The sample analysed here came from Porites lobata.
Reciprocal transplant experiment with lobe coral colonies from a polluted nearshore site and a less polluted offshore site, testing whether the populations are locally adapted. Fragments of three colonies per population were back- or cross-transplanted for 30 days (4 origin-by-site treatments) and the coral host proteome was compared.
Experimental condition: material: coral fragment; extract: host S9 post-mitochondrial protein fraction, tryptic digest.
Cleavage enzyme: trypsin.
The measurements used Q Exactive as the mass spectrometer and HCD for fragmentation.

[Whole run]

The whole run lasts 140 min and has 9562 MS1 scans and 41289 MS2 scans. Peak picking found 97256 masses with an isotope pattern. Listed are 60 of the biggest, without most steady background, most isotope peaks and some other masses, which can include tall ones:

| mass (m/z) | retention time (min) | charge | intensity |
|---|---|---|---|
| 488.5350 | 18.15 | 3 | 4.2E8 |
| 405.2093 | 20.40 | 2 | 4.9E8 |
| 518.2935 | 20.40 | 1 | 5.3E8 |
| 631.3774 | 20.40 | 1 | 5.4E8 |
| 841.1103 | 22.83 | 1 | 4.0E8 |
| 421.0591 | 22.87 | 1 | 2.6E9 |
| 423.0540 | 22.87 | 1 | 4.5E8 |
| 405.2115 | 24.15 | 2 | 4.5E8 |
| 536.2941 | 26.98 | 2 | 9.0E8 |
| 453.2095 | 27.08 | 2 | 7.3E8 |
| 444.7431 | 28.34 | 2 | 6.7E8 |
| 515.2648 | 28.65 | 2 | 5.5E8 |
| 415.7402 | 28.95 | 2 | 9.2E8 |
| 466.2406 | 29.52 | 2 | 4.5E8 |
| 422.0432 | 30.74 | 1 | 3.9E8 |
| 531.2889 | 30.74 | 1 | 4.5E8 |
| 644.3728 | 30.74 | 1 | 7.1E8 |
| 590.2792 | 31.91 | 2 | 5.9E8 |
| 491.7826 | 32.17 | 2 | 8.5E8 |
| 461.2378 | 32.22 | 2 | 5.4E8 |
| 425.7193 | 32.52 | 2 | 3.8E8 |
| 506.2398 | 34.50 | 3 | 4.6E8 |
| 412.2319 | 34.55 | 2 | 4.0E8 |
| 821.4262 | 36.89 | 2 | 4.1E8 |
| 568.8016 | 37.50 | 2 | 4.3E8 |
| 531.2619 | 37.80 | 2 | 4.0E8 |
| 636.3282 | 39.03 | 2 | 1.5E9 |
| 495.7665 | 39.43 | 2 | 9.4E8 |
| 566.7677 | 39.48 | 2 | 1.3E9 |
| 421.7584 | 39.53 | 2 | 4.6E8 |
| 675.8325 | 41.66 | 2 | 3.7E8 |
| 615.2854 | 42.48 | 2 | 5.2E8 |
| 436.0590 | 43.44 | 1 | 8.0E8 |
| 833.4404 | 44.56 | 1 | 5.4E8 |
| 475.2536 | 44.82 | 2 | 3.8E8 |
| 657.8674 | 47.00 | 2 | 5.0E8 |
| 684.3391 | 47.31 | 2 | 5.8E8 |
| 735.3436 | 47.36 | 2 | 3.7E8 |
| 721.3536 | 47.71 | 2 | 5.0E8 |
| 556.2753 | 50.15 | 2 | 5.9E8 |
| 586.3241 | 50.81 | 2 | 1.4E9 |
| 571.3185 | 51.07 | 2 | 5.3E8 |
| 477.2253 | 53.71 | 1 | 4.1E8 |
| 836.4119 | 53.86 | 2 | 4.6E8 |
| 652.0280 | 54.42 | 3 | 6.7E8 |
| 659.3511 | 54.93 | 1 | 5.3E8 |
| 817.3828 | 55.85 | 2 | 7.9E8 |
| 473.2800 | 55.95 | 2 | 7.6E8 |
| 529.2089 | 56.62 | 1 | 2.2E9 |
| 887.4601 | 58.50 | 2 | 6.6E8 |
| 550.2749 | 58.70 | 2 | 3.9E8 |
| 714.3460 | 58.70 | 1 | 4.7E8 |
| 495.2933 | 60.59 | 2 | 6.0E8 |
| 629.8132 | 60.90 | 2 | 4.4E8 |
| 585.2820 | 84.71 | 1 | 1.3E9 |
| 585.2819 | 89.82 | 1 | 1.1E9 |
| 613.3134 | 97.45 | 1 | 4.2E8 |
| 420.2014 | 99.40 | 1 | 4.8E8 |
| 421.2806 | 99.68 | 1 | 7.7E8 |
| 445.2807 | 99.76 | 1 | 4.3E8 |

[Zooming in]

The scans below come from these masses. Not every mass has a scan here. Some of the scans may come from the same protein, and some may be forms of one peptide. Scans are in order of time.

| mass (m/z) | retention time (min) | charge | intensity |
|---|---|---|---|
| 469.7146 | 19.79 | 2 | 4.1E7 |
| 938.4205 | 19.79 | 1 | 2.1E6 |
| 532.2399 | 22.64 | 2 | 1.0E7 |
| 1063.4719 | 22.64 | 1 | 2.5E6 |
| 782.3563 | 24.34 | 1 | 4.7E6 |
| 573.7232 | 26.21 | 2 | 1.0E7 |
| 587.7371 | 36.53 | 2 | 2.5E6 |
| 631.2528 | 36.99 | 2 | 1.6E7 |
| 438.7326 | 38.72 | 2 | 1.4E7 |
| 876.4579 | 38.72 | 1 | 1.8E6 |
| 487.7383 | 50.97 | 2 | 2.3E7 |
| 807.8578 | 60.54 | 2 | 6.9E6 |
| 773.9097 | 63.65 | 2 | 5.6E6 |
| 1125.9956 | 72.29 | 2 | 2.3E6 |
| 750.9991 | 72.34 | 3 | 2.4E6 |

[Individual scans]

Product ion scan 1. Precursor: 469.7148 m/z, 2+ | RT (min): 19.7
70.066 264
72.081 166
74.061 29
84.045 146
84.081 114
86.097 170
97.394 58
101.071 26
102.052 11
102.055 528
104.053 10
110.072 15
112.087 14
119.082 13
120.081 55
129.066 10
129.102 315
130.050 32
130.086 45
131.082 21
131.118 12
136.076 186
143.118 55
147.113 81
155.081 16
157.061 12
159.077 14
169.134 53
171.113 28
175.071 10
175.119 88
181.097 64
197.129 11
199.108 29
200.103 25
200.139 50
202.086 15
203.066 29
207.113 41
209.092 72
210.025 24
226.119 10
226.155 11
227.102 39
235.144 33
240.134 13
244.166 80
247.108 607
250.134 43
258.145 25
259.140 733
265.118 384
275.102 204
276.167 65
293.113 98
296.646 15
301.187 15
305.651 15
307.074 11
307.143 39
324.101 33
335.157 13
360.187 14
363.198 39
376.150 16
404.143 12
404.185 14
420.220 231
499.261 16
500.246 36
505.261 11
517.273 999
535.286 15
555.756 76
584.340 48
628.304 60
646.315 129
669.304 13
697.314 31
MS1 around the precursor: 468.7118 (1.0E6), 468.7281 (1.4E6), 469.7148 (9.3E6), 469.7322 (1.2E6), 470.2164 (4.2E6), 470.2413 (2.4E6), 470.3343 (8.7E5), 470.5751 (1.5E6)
Peaks accounted for: 517.273 (y5) | 259.140 (y5 2+) | 102.055 (a1) | 265.118 (a2) | 70.066 (immonium P) | 420.220 (y4) | 275.102 (b2-H2O) | 136.076 (immonium Y) | 84.045 (immonium E-H2O) | 646.315 (y6) | 293.113 (b2) | 175.119 (y1) | 209.092 (internal EP-H2O) | 276.167 (y2) | 628.304 (y6-H2O) | 250.134 (y5-H2O 2+) | 227.102 (internal EP) | 363.198 (y3) | 500.246 (y5-NH3) | 74.061 (immonium T) | 199.108 (internal EP-CO) | 155.081 (internal PG) | 499.261 (y5-H2O) | 112.087 (immonium R-NH3) | 404.143 (b3-H2O)
Suggested sequence: EYEPGSTR
Confidence in the match: confident

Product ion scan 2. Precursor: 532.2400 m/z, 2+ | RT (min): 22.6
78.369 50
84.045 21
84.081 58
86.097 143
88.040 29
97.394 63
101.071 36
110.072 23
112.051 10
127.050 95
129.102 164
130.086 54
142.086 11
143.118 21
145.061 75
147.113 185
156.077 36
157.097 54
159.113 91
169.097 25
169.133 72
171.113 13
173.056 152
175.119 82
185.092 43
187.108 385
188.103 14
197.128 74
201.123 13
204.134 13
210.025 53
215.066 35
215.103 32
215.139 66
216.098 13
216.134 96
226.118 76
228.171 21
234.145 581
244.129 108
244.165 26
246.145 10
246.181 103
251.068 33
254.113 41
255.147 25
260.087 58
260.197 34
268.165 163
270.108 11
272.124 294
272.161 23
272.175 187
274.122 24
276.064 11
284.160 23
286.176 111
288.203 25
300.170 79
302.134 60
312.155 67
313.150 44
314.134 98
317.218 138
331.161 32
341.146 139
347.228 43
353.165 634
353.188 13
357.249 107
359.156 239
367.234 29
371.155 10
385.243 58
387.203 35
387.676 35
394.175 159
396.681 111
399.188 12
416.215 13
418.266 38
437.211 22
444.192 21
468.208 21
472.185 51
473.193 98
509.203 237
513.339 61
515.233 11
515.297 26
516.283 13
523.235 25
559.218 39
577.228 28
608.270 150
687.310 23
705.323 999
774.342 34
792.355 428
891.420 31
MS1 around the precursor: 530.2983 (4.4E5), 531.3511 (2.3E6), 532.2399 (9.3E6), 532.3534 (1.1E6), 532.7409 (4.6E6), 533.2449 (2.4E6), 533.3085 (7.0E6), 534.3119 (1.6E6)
Peaks accounted for: 705.323 (y6) | 353.165 (y6 2+) | 234.145 (y2) | 792.355 (y7) | 187.108 (internal VS) | 272.124 (b3) | 359.156 (b4) | 509.203 (y4) | 147.113 (y1) | 129.102 (y1-H2O) | 394.175 (y3) | 173.056 (b2) | 608.270 (y5) | 341.146 (b4-H2O) | 396.681 (y7 2+) | 244.129 (a3) | 216.134 (y2-H2O) | 159.113 (internal VS-CO) | 145.061 (a2) | 197.128 (internal PV) | 169.133 (internal PV-CO) | 312.155 (internal PVD) | 302.134 (internal DVS) | 84.081 (immonium K-NH3) | 130.086 (y1-NH3) | 157.097 (internal SP-CO) | 472.185 (internal PVDC[Carbamidomethyl]) | 185.092 (internal SP) | 254.113 (b3-H2O) | 559.218 (internal PVDC[Carbamidomethyl]S) | 387.676 (y7-H2O 2+) | 774.342 (y7-H2O) | 215.103 (internal DV) | 331.161 (a4) | 891.420 (y8) | 88.040 (immonium D) | 523.235 (precursor-H2O 2+) | 169.097 (internal VS-H2O) | 284.160 (internal VSP) | 687.310 (y6-H2O) | 437.211 (y8-H2O 2+) | 399.188 (internal DVSP) | 276.064 (internal DC[Carbamidomethyl])
Suggested sequence: GDVSPVDC[Carbamidomethyl]SK
Confidence in the match: confident

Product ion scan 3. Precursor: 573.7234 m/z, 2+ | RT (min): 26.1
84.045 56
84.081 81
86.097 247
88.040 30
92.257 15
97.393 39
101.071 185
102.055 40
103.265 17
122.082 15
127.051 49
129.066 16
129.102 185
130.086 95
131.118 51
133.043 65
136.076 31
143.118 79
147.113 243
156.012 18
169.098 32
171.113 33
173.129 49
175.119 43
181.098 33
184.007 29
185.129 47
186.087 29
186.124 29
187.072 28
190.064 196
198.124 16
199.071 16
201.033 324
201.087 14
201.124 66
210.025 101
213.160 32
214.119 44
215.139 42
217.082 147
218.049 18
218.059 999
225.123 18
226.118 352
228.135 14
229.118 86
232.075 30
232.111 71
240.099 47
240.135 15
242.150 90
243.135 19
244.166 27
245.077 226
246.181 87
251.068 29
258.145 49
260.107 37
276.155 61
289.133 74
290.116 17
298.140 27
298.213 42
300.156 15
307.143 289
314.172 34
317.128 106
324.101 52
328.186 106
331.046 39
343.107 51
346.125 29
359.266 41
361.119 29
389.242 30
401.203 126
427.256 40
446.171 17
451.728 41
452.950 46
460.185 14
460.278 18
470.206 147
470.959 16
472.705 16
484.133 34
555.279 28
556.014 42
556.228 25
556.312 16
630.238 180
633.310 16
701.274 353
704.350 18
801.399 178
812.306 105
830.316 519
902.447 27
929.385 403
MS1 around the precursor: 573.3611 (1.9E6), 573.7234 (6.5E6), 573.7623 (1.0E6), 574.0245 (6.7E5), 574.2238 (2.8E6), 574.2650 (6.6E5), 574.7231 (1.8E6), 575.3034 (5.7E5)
Peaks accounted for: 218.059 (b2) | 830.316 (y6) | 929.385 (y7) | 701.274 (y5) | 307.143 (y2) | 147.113 (y1) | 190.064 (a2) | 129.102 (y1-H2O) | 630.238 (y4) | 470.206 (y3) | 317.128 (b3) | 812.306 (y6-H2O) | 130.086 (y1-NH3) | 229.118 (internal VE) | 84.081 (immonium K-NH3) | 289.133 (a3) | 232.111 (internal C[Carbamidomethyl]V-CO) | 201.124 (internal VE-CO) | 133.043 (immonium C(cam)) | 84.045 (immonium E-H2O) | 324.101 (internal C[Carbamidomethyl]Y) | 343.107 (internal EAC[Carbamidomethyl]-H2O) | 102.055 (immonium E) | 260.107 (internal C[Carbamidomethyl]V) | 484.133 (internal C[Carbamidomethyl]YC[Carbamidomethyl]) | 136.076 (immonium Y) | 232.075 (internal AC[Carbamidomethyl]) | 361.119 (internal EAC[Carbamidomethyl]) | 290.116 (y2-NH3) | 446.171 (b4) | 300.156 (internal VEA) | 460.185 (internal C[Carbamidomethyl]VEA) | 201.087 (internal EA)
Suggested sequence: GC[Carbamidomethyl]VEAC[Carbamidomethyl]YC[Carbamidomethyl]K
Confidence in the match: confident

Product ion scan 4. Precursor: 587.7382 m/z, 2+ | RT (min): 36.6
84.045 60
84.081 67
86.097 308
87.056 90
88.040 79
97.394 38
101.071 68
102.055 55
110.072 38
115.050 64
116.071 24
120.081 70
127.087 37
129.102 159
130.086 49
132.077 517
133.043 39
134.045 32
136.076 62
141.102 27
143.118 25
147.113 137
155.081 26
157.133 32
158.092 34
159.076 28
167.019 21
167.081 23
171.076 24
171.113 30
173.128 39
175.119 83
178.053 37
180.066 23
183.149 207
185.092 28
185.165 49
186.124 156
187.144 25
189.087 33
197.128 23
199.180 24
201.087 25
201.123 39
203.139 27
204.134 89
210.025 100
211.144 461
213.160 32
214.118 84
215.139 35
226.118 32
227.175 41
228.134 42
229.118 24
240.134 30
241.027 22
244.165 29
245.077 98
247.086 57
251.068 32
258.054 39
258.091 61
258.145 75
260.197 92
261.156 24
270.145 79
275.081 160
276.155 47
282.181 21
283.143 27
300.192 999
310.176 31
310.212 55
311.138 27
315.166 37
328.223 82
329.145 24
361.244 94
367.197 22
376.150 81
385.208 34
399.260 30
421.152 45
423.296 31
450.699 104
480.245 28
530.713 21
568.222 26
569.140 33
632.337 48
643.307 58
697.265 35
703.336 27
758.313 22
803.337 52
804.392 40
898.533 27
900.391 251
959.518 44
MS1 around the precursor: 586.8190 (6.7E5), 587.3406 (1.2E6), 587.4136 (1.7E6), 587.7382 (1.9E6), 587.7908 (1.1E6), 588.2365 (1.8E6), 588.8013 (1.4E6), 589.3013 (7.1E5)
Peaks accounted for: 900.391 (y7) | 275.081 (b2) | 129.102 (y1-H2O) | 186.124 (y2-H2O) | 147.113 (y1) | 450.699 (y7 2+) | 87.056 (a1) | 204.134 (y2) | 120.081 (immonium F) | 84.081 (immonium K-NH3) | 136.076 (immonium Y) | 84.045 (immonium E-H2O) | 643.307 (y5) | 247.086 (a2) | 102.055 (immonium E) | 803.337 (y6) | 130.086 (y1-NH3) | 133.043 (immonium C(cam)) | 258.054 (b2-NH3) | 315.166 (y3-H2O) | 480.245 (y4) | 530.713 (y8 2+)
Suggested sequence: NC[Carbamidomethyl]PC[Carbamidomethyl]YFEGK
Confidence in the match: confident

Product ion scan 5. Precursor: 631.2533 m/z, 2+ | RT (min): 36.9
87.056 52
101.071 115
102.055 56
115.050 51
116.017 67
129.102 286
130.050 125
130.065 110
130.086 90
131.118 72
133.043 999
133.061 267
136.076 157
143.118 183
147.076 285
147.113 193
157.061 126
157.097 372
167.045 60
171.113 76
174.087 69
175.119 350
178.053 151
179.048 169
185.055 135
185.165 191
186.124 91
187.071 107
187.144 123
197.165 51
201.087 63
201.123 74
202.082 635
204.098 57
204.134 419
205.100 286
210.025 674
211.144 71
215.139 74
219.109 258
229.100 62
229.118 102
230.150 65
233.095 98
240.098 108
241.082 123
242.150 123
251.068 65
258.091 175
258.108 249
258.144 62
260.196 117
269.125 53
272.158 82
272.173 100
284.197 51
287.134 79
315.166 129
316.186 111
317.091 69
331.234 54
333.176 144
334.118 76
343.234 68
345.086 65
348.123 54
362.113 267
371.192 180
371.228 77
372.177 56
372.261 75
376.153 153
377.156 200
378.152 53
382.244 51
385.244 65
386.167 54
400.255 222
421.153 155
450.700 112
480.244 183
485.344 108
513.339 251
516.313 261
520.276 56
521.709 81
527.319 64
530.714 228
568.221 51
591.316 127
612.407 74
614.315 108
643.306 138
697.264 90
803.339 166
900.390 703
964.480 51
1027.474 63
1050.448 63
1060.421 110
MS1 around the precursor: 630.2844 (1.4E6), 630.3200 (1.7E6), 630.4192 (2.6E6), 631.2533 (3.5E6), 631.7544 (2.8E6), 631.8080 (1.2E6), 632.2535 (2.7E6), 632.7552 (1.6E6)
Compared with scan 4, this peptide measures about 87.03 Da heavier. Recurring here: that scan's y1, y2, y4, y5, y6, y7, y7 2+ and y8 2+. Shifted by that mass: scan 4's b2 to 362.113 (b3 here).
Peaks accounted for: 133.043 (immonium C(cam)) | 900.390 (y7) | 202.082 (b2) | 204.134 (y2) | 129.102 (y1-H2O) | 362.113 (b3) | 530.714 (y8 2+) | 147.113 (y1) | 480.244 (y4) | 803.339 (y6) | 136.076 (immonium Y) | 421.153 (internal PC[Carbamidomethyl]Y) | 333.176 (y3) | 643.306 (y5) | 185.055 (b2-NH3) | 315.166 (y3-H2O) | 450.700 (y7 2+) | 1060.421 (y8) | 186.124 (y2-H2O) | 130.086 (y1-NH3) | 697.264 (internal PC[Carbamidomethyl]YFE) | 521.709 (y8-H2O 2+) | 334.118 (a3) | 174.087 (a2) | 345.086 (b3-NH3) | 102.055 (immonium E) | 87.056 (immonium N) | 568.221 (internal PC[Carbamidomethyl]YF)
Suggested sequence: SNC[Carbamidomethyl]PC[Carbamidomethyl]YFEGK
Confidence in the match: confident

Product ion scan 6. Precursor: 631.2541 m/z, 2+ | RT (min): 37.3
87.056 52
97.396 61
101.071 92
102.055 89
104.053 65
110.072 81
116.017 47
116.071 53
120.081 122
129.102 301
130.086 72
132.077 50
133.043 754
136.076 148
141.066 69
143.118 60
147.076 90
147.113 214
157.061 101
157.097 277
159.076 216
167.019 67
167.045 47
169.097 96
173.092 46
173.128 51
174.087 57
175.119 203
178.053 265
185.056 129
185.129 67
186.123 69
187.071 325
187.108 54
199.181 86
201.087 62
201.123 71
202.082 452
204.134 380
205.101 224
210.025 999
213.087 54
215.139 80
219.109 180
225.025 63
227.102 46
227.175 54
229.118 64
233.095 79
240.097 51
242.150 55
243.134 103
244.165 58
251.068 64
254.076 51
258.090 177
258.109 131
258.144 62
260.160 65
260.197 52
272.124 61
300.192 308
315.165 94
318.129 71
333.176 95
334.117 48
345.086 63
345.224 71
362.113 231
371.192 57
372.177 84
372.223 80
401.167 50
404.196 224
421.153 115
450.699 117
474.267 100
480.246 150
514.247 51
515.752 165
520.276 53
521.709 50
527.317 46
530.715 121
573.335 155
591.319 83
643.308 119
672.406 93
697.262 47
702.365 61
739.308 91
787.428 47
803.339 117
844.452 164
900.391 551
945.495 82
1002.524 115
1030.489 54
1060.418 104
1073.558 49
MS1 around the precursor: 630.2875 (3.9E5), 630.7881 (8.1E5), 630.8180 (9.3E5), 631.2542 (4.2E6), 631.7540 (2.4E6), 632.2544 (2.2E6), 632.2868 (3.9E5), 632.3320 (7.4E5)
The same precursor as scan 5 and at about the same time. Recurring here: that scan's y3, y4, y5, y6, y7, y7 2+, y8 and y8 2+.
Peaks accounted for: 133.043 (immonium C(cam)) | 900.391 (y7) | 202.082 (b2) | 204.134 (y2) | 129.102 (y1-H2O) | 362.113 (b3) | 147.113 (y1) | 480.246 (y4) | 136.076 (immonium Y) | 185.056 (b2-NH3) | 120.081 (immonium F) | 530.715 (y8 2+) | 643.308 (y5) | 803.339 (y6) | 450.699 (y7 2+) | 421.153 (internal PC[Carbamidomethyl]Y) | 1060.418 (y8) | 333.176 (y3) | 315.165 (y3-H2O) | 102.055 (immonium E) | 130.086 (y1-NH3) | 186.123 (y2-H2O) | 345.086 (b3-NH3) | 174.087 (a2) | 187.108 (y2-NH3) | 87.056 (immonium N) | 521.709 (y8-H2O 2+) | 334.117 (a3) | 697.262 (internal PC[Carbamidomethyl]YFE)
Suggested sequence: SNC[Carbamidomethyl]PC[Carbamidomethyl]YFEGK
Confidence in the match: confident

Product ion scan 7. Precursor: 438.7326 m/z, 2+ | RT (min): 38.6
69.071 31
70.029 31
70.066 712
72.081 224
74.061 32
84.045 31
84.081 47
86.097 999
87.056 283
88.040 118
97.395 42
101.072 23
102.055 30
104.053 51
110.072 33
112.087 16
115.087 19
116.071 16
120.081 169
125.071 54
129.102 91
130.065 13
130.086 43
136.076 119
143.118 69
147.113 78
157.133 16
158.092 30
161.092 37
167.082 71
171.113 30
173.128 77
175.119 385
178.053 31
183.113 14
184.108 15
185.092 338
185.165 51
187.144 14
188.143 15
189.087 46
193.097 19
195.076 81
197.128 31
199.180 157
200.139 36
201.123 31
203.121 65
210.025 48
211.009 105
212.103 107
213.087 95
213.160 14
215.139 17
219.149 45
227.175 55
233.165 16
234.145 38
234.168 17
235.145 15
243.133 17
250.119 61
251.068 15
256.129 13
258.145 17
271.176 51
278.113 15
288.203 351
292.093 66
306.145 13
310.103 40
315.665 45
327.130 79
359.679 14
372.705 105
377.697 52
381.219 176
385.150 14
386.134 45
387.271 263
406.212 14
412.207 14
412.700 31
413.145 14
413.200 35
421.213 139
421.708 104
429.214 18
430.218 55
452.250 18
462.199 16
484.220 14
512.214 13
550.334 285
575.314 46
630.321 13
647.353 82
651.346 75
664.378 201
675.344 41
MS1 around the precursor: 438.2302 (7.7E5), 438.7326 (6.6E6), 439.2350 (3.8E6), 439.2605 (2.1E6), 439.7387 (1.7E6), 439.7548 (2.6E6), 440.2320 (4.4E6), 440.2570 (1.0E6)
Peaks accounted for: 86.097 (immonium L/I) | 70.066 (immonium P) | 175.119 (y1) | 288.203 (y2) | 185.092 (a2) | 550.334 (y4) | 87.056 (immonium N) | 387.271 (y3) | 72.081 (immonium V) | 664.378 (y5) | 381.219 (y6 2+) | 136.076 (immonium Y) | 88.040 (a1) | 212.103 (internal PN) | 372.705 (y6-NH3 2+) | 213.087 (b2) | 647.353 (y5-NH3) | 195.076 (b2-H2O) | 327.130 (b3) | 250.119 (internal NY-CO) | 430.218 (precursor-NH3 2+) | 185.165 (internal VL-CO) | 271.176 (y2-NH3) | 310.103 (b3-NH3) | 158.092 (y1-NH3) | 112.087 (immonium R-NH3) | 278.113 (internal NY) | 184.108 (internal PN-CO) | 213.160 (internal VL)
Suggested sequence: DPNYVLR
Confidence in the match: confident

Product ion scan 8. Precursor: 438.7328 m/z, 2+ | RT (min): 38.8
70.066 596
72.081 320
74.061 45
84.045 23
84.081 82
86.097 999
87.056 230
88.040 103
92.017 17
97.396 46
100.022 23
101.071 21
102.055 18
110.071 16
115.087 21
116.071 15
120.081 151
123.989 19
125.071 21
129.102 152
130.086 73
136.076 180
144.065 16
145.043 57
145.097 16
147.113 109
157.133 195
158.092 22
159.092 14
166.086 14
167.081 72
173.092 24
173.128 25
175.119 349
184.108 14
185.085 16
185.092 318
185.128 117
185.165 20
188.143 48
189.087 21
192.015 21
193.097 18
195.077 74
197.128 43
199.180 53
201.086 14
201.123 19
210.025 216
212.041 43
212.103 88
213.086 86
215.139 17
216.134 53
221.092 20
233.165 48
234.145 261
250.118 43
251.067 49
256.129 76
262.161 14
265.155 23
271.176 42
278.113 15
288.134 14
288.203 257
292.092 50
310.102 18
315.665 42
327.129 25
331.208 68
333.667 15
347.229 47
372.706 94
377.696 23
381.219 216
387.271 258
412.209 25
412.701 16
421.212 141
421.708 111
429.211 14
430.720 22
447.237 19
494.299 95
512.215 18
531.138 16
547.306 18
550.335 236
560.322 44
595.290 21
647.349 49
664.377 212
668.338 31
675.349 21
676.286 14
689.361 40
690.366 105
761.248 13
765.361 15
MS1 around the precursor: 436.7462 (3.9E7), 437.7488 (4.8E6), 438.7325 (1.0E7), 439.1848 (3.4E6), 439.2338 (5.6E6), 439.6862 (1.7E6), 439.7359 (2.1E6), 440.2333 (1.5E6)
The same precursor as scan 7 and at about the same time. The peaks in common include that scan's b2, b3, y1, y2, y3, y4, y5 and y6 2+.
Peaks accounted for: 86.097 (immonium L/I) | 70.066 (immonium P) | 175.119 (y1) | 72.081 (immonium V) | 185.092 (a2) | 387.271 (y3) | 288.203 (y2) | 550.335 (y4) | 87.056 (immonium N) | 381.219 (y6 2+) | 664.377 (y5) | 136.076 (immonium Y) | 88.040 (a1) | 372.706 (y6-NH3 2+) | 212.103 (internal PN) | 213.086 (b2) | 195.077 (b2-H2O) | 647.349 (y5-NH3) | 250.118 (internal NY-CO) | 271.176 (y2-NH3) | 327.129 (b3) | 158.092 (y1-NH3) | 310.102 (b3-NH3) | 278.113 (internal NY) | 184.108 (internal PN-CO)
Suggested sequence: DPNYVLR
Confidence in the match: confident

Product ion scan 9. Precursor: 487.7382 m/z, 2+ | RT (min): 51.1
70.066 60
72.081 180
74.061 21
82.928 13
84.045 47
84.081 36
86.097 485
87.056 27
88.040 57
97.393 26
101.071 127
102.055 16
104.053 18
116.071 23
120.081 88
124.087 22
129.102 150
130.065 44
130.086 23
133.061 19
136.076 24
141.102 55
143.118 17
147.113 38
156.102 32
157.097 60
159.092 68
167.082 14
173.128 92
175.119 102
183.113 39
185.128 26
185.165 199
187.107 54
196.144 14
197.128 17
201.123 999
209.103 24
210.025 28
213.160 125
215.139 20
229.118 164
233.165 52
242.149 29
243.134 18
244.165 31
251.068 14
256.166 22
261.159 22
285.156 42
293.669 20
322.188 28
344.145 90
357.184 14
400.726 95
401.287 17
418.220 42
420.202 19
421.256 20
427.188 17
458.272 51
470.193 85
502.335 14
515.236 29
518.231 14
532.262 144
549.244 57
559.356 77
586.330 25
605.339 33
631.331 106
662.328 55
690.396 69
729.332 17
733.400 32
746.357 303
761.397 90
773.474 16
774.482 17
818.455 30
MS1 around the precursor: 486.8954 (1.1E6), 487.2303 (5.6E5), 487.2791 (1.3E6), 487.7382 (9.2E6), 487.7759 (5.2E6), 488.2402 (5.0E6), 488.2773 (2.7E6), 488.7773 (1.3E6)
Peaks accounted for: 201.123 (a2) | 86.097 (immonium L/I) | 746.357 (y6) | 72.081 (immonium V) | 229.118 (b2) | 532.262 (y4) | 631.331 (y5) | 175.119 (y1) | 344.145 (b3) | 159.092 (immonium W) | 88.040 (a1) | 418.220 (y3) | 515.236 (y4-NH3) | 87.056 (immonium N) | 729.332 (y6-NH3)
Suggested sequence: DIDVNGWR
Confidence in the match: leaning
Probably co-isolated: GVQMGTLLR/2 at m/z 487.78, with 157.097 (b2) | 285.156 (b3) | 401.287 (y3) | 502.335 (y4) | 559.356 (y5) | 690.396 (y6) | 818.455 (y7)

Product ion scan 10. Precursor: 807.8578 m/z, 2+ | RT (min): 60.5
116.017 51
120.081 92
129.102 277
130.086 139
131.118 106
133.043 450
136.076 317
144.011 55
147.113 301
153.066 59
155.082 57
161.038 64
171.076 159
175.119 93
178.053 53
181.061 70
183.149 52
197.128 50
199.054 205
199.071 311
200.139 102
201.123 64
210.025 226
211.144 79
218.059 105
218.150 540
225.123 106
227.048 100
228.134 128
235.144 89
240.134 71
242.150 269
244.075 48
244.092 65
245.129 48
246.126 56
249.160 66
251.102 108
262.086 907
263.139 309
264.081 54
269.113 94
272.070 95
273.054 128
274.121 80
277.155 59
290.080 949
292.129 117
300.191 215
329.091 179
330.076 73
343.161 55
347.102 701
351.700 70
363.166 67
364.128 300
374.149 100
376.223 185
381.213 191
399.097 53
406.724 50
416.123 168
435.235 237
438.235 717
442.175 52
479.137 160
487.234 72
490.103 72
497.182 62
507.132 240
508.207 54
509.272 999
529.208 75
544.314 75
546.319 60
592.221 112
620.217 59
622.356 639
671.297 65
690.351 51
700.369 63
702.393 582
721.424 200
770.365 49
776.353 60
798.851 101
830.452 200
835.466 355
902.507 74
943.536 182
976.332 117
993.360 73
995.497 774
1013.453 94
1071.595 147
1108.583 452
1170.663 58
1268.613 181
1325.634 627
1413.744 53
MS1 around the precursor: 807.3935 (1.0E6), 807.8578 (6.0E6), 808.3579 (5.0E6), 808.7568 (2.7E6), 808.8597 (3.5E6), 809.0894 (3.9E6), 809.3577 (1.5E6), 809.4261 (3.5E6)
Peaks accounted for: 509.272 (y5) | 290.080 (b2) | 262.086 (a2) | 995.497 (y9) | 438.235 (y4) | 347.102 (b3) | 622.356 (y6) | 1325.634 (y12) | 218.150 (y2) | 1108.583 (y10) | 133.043 (a1) | 835.466 (y8) | 136.076 (immonium Y) | 147.113 (y1) | 129.102 (y1-H2O) | 242.150 (internal IAG) | 507.132 (b4) | 721.424 (y7) | 381.213 (y3) | 1268.613 (y11) | 329.091 (b3-H2O) | 479.137 (a4) | 130.086 (y1-NH3) | 976.332 (b8-NH3) | 292.129 (internal AGY) | 592.221 (a5) | 218.059 (internal GC[Carbamidomethyl]) | 200.139 (y2-H2O) | 798.851 (precursor-H2O 2+) | 374.149 (internal C[Carbamidomethyl]NV) | 272.070 (b2-H2O) | 274.121 (internal C[Carbamidomethyl]L) | 993.360 (b8) | 487.234 (internal LC[Carbamidomethyl]NV) | 363.166 (internal AGYA) | 201.123 (y2-NH3) | 620.217 (b5) | 246.126 (internal C[Carbamidomethyl]L-CO)
Suggested sequence: C[Carbamidomethyl]EGC[Carbamidomethyl]LC[Carbamidomethyl]NVIAGYAK
Confidence in the match: confident

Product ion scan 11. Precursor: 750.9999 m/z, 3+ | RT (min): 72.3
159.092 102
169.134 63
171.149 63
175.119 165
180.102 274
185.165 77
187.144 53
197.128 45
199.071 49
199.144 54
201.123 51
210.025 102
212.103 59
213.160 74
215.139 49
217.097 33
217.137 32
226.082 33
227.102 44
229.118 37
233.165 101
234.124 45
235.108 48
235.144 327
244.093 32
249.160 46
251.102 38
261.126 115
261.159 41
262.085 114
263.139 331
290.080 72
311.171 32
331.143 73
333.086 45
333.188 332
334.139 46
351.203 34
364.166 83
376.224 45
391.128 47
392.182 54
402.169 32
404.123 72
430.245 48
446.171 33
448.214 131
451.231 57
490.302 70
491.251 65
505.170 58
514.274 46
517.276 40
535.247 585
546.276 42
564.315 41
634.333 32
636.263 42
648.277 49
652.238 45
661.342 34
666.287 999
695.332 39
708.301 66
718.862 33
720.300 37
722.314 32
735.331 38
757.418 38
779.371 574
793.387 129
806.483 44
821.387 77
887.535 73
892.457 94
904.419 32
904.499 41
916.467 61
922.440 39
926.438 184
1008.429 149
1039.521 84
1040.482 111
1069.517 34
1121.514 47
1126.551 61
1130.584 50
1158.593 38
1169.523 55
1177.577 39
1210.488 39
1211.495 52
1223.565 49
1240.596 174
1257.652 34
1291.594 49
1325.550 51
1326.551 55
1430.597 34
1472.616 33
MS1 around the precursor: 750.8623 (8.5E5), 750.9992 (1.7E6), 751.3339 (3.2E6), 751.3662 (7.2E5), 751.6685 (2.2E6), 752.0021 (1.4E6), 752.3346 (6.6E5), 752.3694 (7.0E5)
Peaks accounted for: 666.287 (y6) | 535.247 (y5) | 779.371 (y7) | 333.188 (y3) | 263.139 (b2) | 235.144 (a2) | 926.438 (y8) | 175.119 (y1) | 448.214 (y4) | 793.387 (a7) | 262.085 (internal TC[Carbamidomethyl]) | 1040.482 (y9) | 233.165 (internal FL-CO) | 821.387 (b7) | 331.143 (internal C[Carbamidomethyl]GL) | 404.123 (internal C[Carbamidomethyl]EN) | 290.080 (internal C[Carbamidomethyl]E) | 708.301 (b6) | 491.251 (b4) | 505.170 (internal TC[Carbamidomethyl]EN) | 1169.523 (y10) | 1326.551 (b11 isotope) | 392.182 (internal YLD) | 187.144 (internal LT-CO) | 201.123 (internal LD-CO) | 1325.550 (b11) | 215.139 (internal LT) | 648.277 (y6-H2O) | 391.128 (internal TC[Carbamidomethyl]E) | 333.086 (internal DC[Carbamidomethyl]G) | 376.224 (b3) | 197.128 (internal LT-H2O) | 261.159 (internal FL) | 922.440 (b8) | 229.118 (internal LD) | 1430.597 (y12) | 446.171 (internal LDC[Carbamidomethyl]G) | 1472.616 (b12) | 226.082 (internal EN-H2O) | 244.093 (internal EN) | 904.419 (b8-H2O)
Suggested sequence: VYLDC[Carbamidomethyl]GLTC[Carbamidomethyl]ENFLMSDSAR
Confidence in the match: confident

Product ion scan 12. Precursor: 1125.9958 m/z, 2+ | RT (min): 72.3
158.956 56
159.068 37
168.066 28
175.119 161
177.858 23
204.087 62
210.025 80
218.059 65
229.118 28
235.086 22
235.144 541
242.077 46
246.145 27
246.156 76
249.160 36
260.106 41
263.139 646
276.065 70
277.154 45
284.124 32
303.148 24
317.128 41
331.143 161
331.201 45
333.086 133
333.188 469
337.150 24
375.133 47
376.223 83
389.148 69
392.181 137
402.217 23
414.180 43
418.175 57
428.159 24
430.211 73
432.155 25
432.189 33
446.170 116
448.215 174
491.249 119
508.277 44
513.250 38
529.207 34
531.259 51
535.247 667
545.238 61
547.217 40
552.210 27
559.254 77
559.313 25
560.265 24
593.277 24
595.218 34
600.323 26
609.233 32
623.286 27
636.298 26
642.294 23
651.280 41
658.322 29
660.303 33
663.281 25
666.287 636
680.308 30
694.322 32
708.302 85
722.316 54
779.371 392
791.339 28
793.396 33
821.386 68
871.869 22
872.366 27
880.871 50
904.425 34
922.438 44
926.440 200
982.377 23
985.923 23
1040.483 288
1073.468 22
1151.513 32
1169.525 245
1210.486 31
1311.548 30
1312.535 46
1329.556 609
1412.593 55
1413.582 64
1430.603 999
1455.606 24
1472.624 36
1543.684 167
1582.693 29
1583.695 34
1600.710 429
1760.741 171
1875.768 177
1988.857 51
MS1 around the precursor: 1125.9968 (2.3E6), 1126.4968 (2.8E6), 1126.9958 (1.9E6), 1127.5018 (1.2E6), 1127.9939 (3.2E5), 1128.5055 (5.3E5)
Same neutral mass as scan 11, at another charge and at about the same time. The peaks in common include scan 11's y4, y5, y6, y7, y8, y9, y10 and y12.
Peaks accounted for: 1430.603 (y12) | 535.247 (y5) | 263.139 (b2) | 666.287 (y6) | 1329.556 (y11) | 235.144 (a2) | 333.188 (y3) | 1600.710 (y14) | 779.371 (y7) | 1040.483 (y9) | 1169.525 (y10) | 926.440 (y8) | 1875.768 (y16) | 448.215 (y4) | 1760.741 (y15) | 1543.684 (y13) | 331.143 (internal C[Carbamidomethyl]GL) | 175.119 (y1) | 392.181 (internal YLD) | 333.086 (internal DC[Carbamidomethyl]G) | 491.249 (b4) | 446.170 (internal LDC[Carbamidomethyl]G) | 708.302 (b6) | 376.223 (b3) | 246.156 (y2) | 276.065 (internal DC[Carbamidomethyl]) | 389.148 (internal LDC[Carbamidomethyl]) | 821.386 (b7) | 218.059 (internal C[Carbamidomethyl]G) | 1413.582 (y12-NH3) | 1412.593 (y12-H2O) | 1988.857 (y17) | 880.871 (y15 2+) | 1312.535 (y11-NH3) | 277.154 (internal YL) | 922.438 (b8) | 651.280 (b5) | 249.160 (internal YL-CO) | 1472.624 (b12) | 1583.695 (y14-NH3) | 904.425 (b8-H2O) | 793.396 (a7) | 432.189 (internal C[Carbamidomethyl]GLT) | 1151.513 (y10-H2O) | 1311.548 (y11-H2O) | 680.308 (a6) | 1582.693 (y14-H2O) | 229.118 (internal LD) | 623.286 (a5) | 872.366 (y15-NH3 2+) | 552.210 (internal YLDC[Carbamidomethyl]) | 985.923 (y17-H2O 2+) | 871.869 (y15-H2O 2+)
Suggested sequence: VYLDC[Carbamidomethyl]GLTC[Carbamidomethyl]ENFLMSDSAR
Confidence in the match: confident

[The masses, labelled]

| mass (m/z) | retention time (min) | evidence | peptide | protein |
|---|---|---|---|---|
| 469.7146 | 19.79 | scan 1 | EYEPGSTR | Uncharacterized protein (A0ABN8P0M1) |
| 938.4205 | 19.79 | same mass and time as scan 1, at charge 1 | EYEPGSTR | Uncharacterized protein (A0ABN8P0M1) |
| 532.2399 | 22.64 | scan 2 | GDVSPVDC[Carbamidomethyl]SK | Uncharacterized protein (A0ABN8P0M1) |
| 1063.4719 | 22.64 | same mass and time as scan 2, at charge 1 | GDVSPVDC[Carbamidomethyl]SK | Uncharacterized protein (A0ABN8P0M1) |
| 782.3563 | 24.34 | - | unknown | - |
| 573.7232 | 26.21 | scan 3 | GC[Carbamidomethyl]VEAC[Carbamidomethyl]YC[Carbamidomethyl]K | Uncharacterized protein (A0ABN8P0M1) |
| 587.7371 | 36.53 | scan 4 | NC[Carbamidomethyl]PC[Carbamidomethyl]YFEGK | Uncharacterized protein (A0ABN8P0M1) |
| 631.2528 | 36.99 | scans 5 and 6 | SNC[Carbamidomethyl]PC[Carbamidomethyl]YFEGK | Uncharacterized protein (A0ABN8P0M1) |
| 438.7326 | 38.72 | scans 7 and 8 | DPNYVLR | Uncharacterized protein (A0ABN8P0M1) |
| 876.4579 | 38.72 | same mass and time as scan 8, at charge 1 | DPNYVLR | Uncharacterized protein (A0ABN8P0M1) |
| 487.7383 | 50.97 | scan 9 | DIDVNGWR (uncertain) | Uncharacterized protein (A0ABN8P0M1), if the peptide is right |
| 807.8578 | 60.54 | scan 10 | C[Carbamidomethyl]EGC[Carbamidomethyl]LC[Carbamidomethyl]NVIAGYAK | Uncharacterized protein (A0ABN8P0M1) |
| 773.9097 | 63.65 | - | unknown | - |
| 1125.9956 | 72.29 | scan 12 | VYLDC[Carbamidomethyl]GLTC[Carbamidomethyl]ENFLMSDSAR | Uncharacterized protein (A0ABN8P0M1) |
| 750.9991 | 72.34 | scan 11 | VYLDC[Carbamidomethyl]GLTC[Carbamidomethyl]ENFLMSDSAR | Uncharacterized protein (A0ABN8P0M1) |

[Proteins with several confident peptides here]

- Scans 1, 2, 3, 4, 5, 6, 7, 8, 10, 11 and 12: 8 peptides of Uncharacterized protein (PLOB_00033633, A0ABN8P0M1). These scans cover residues 1019-1032, 1094-1109, 1117-1134, 1166-1184 and 1224-1233 of its 3130 residues. Scan 9 may belong here too.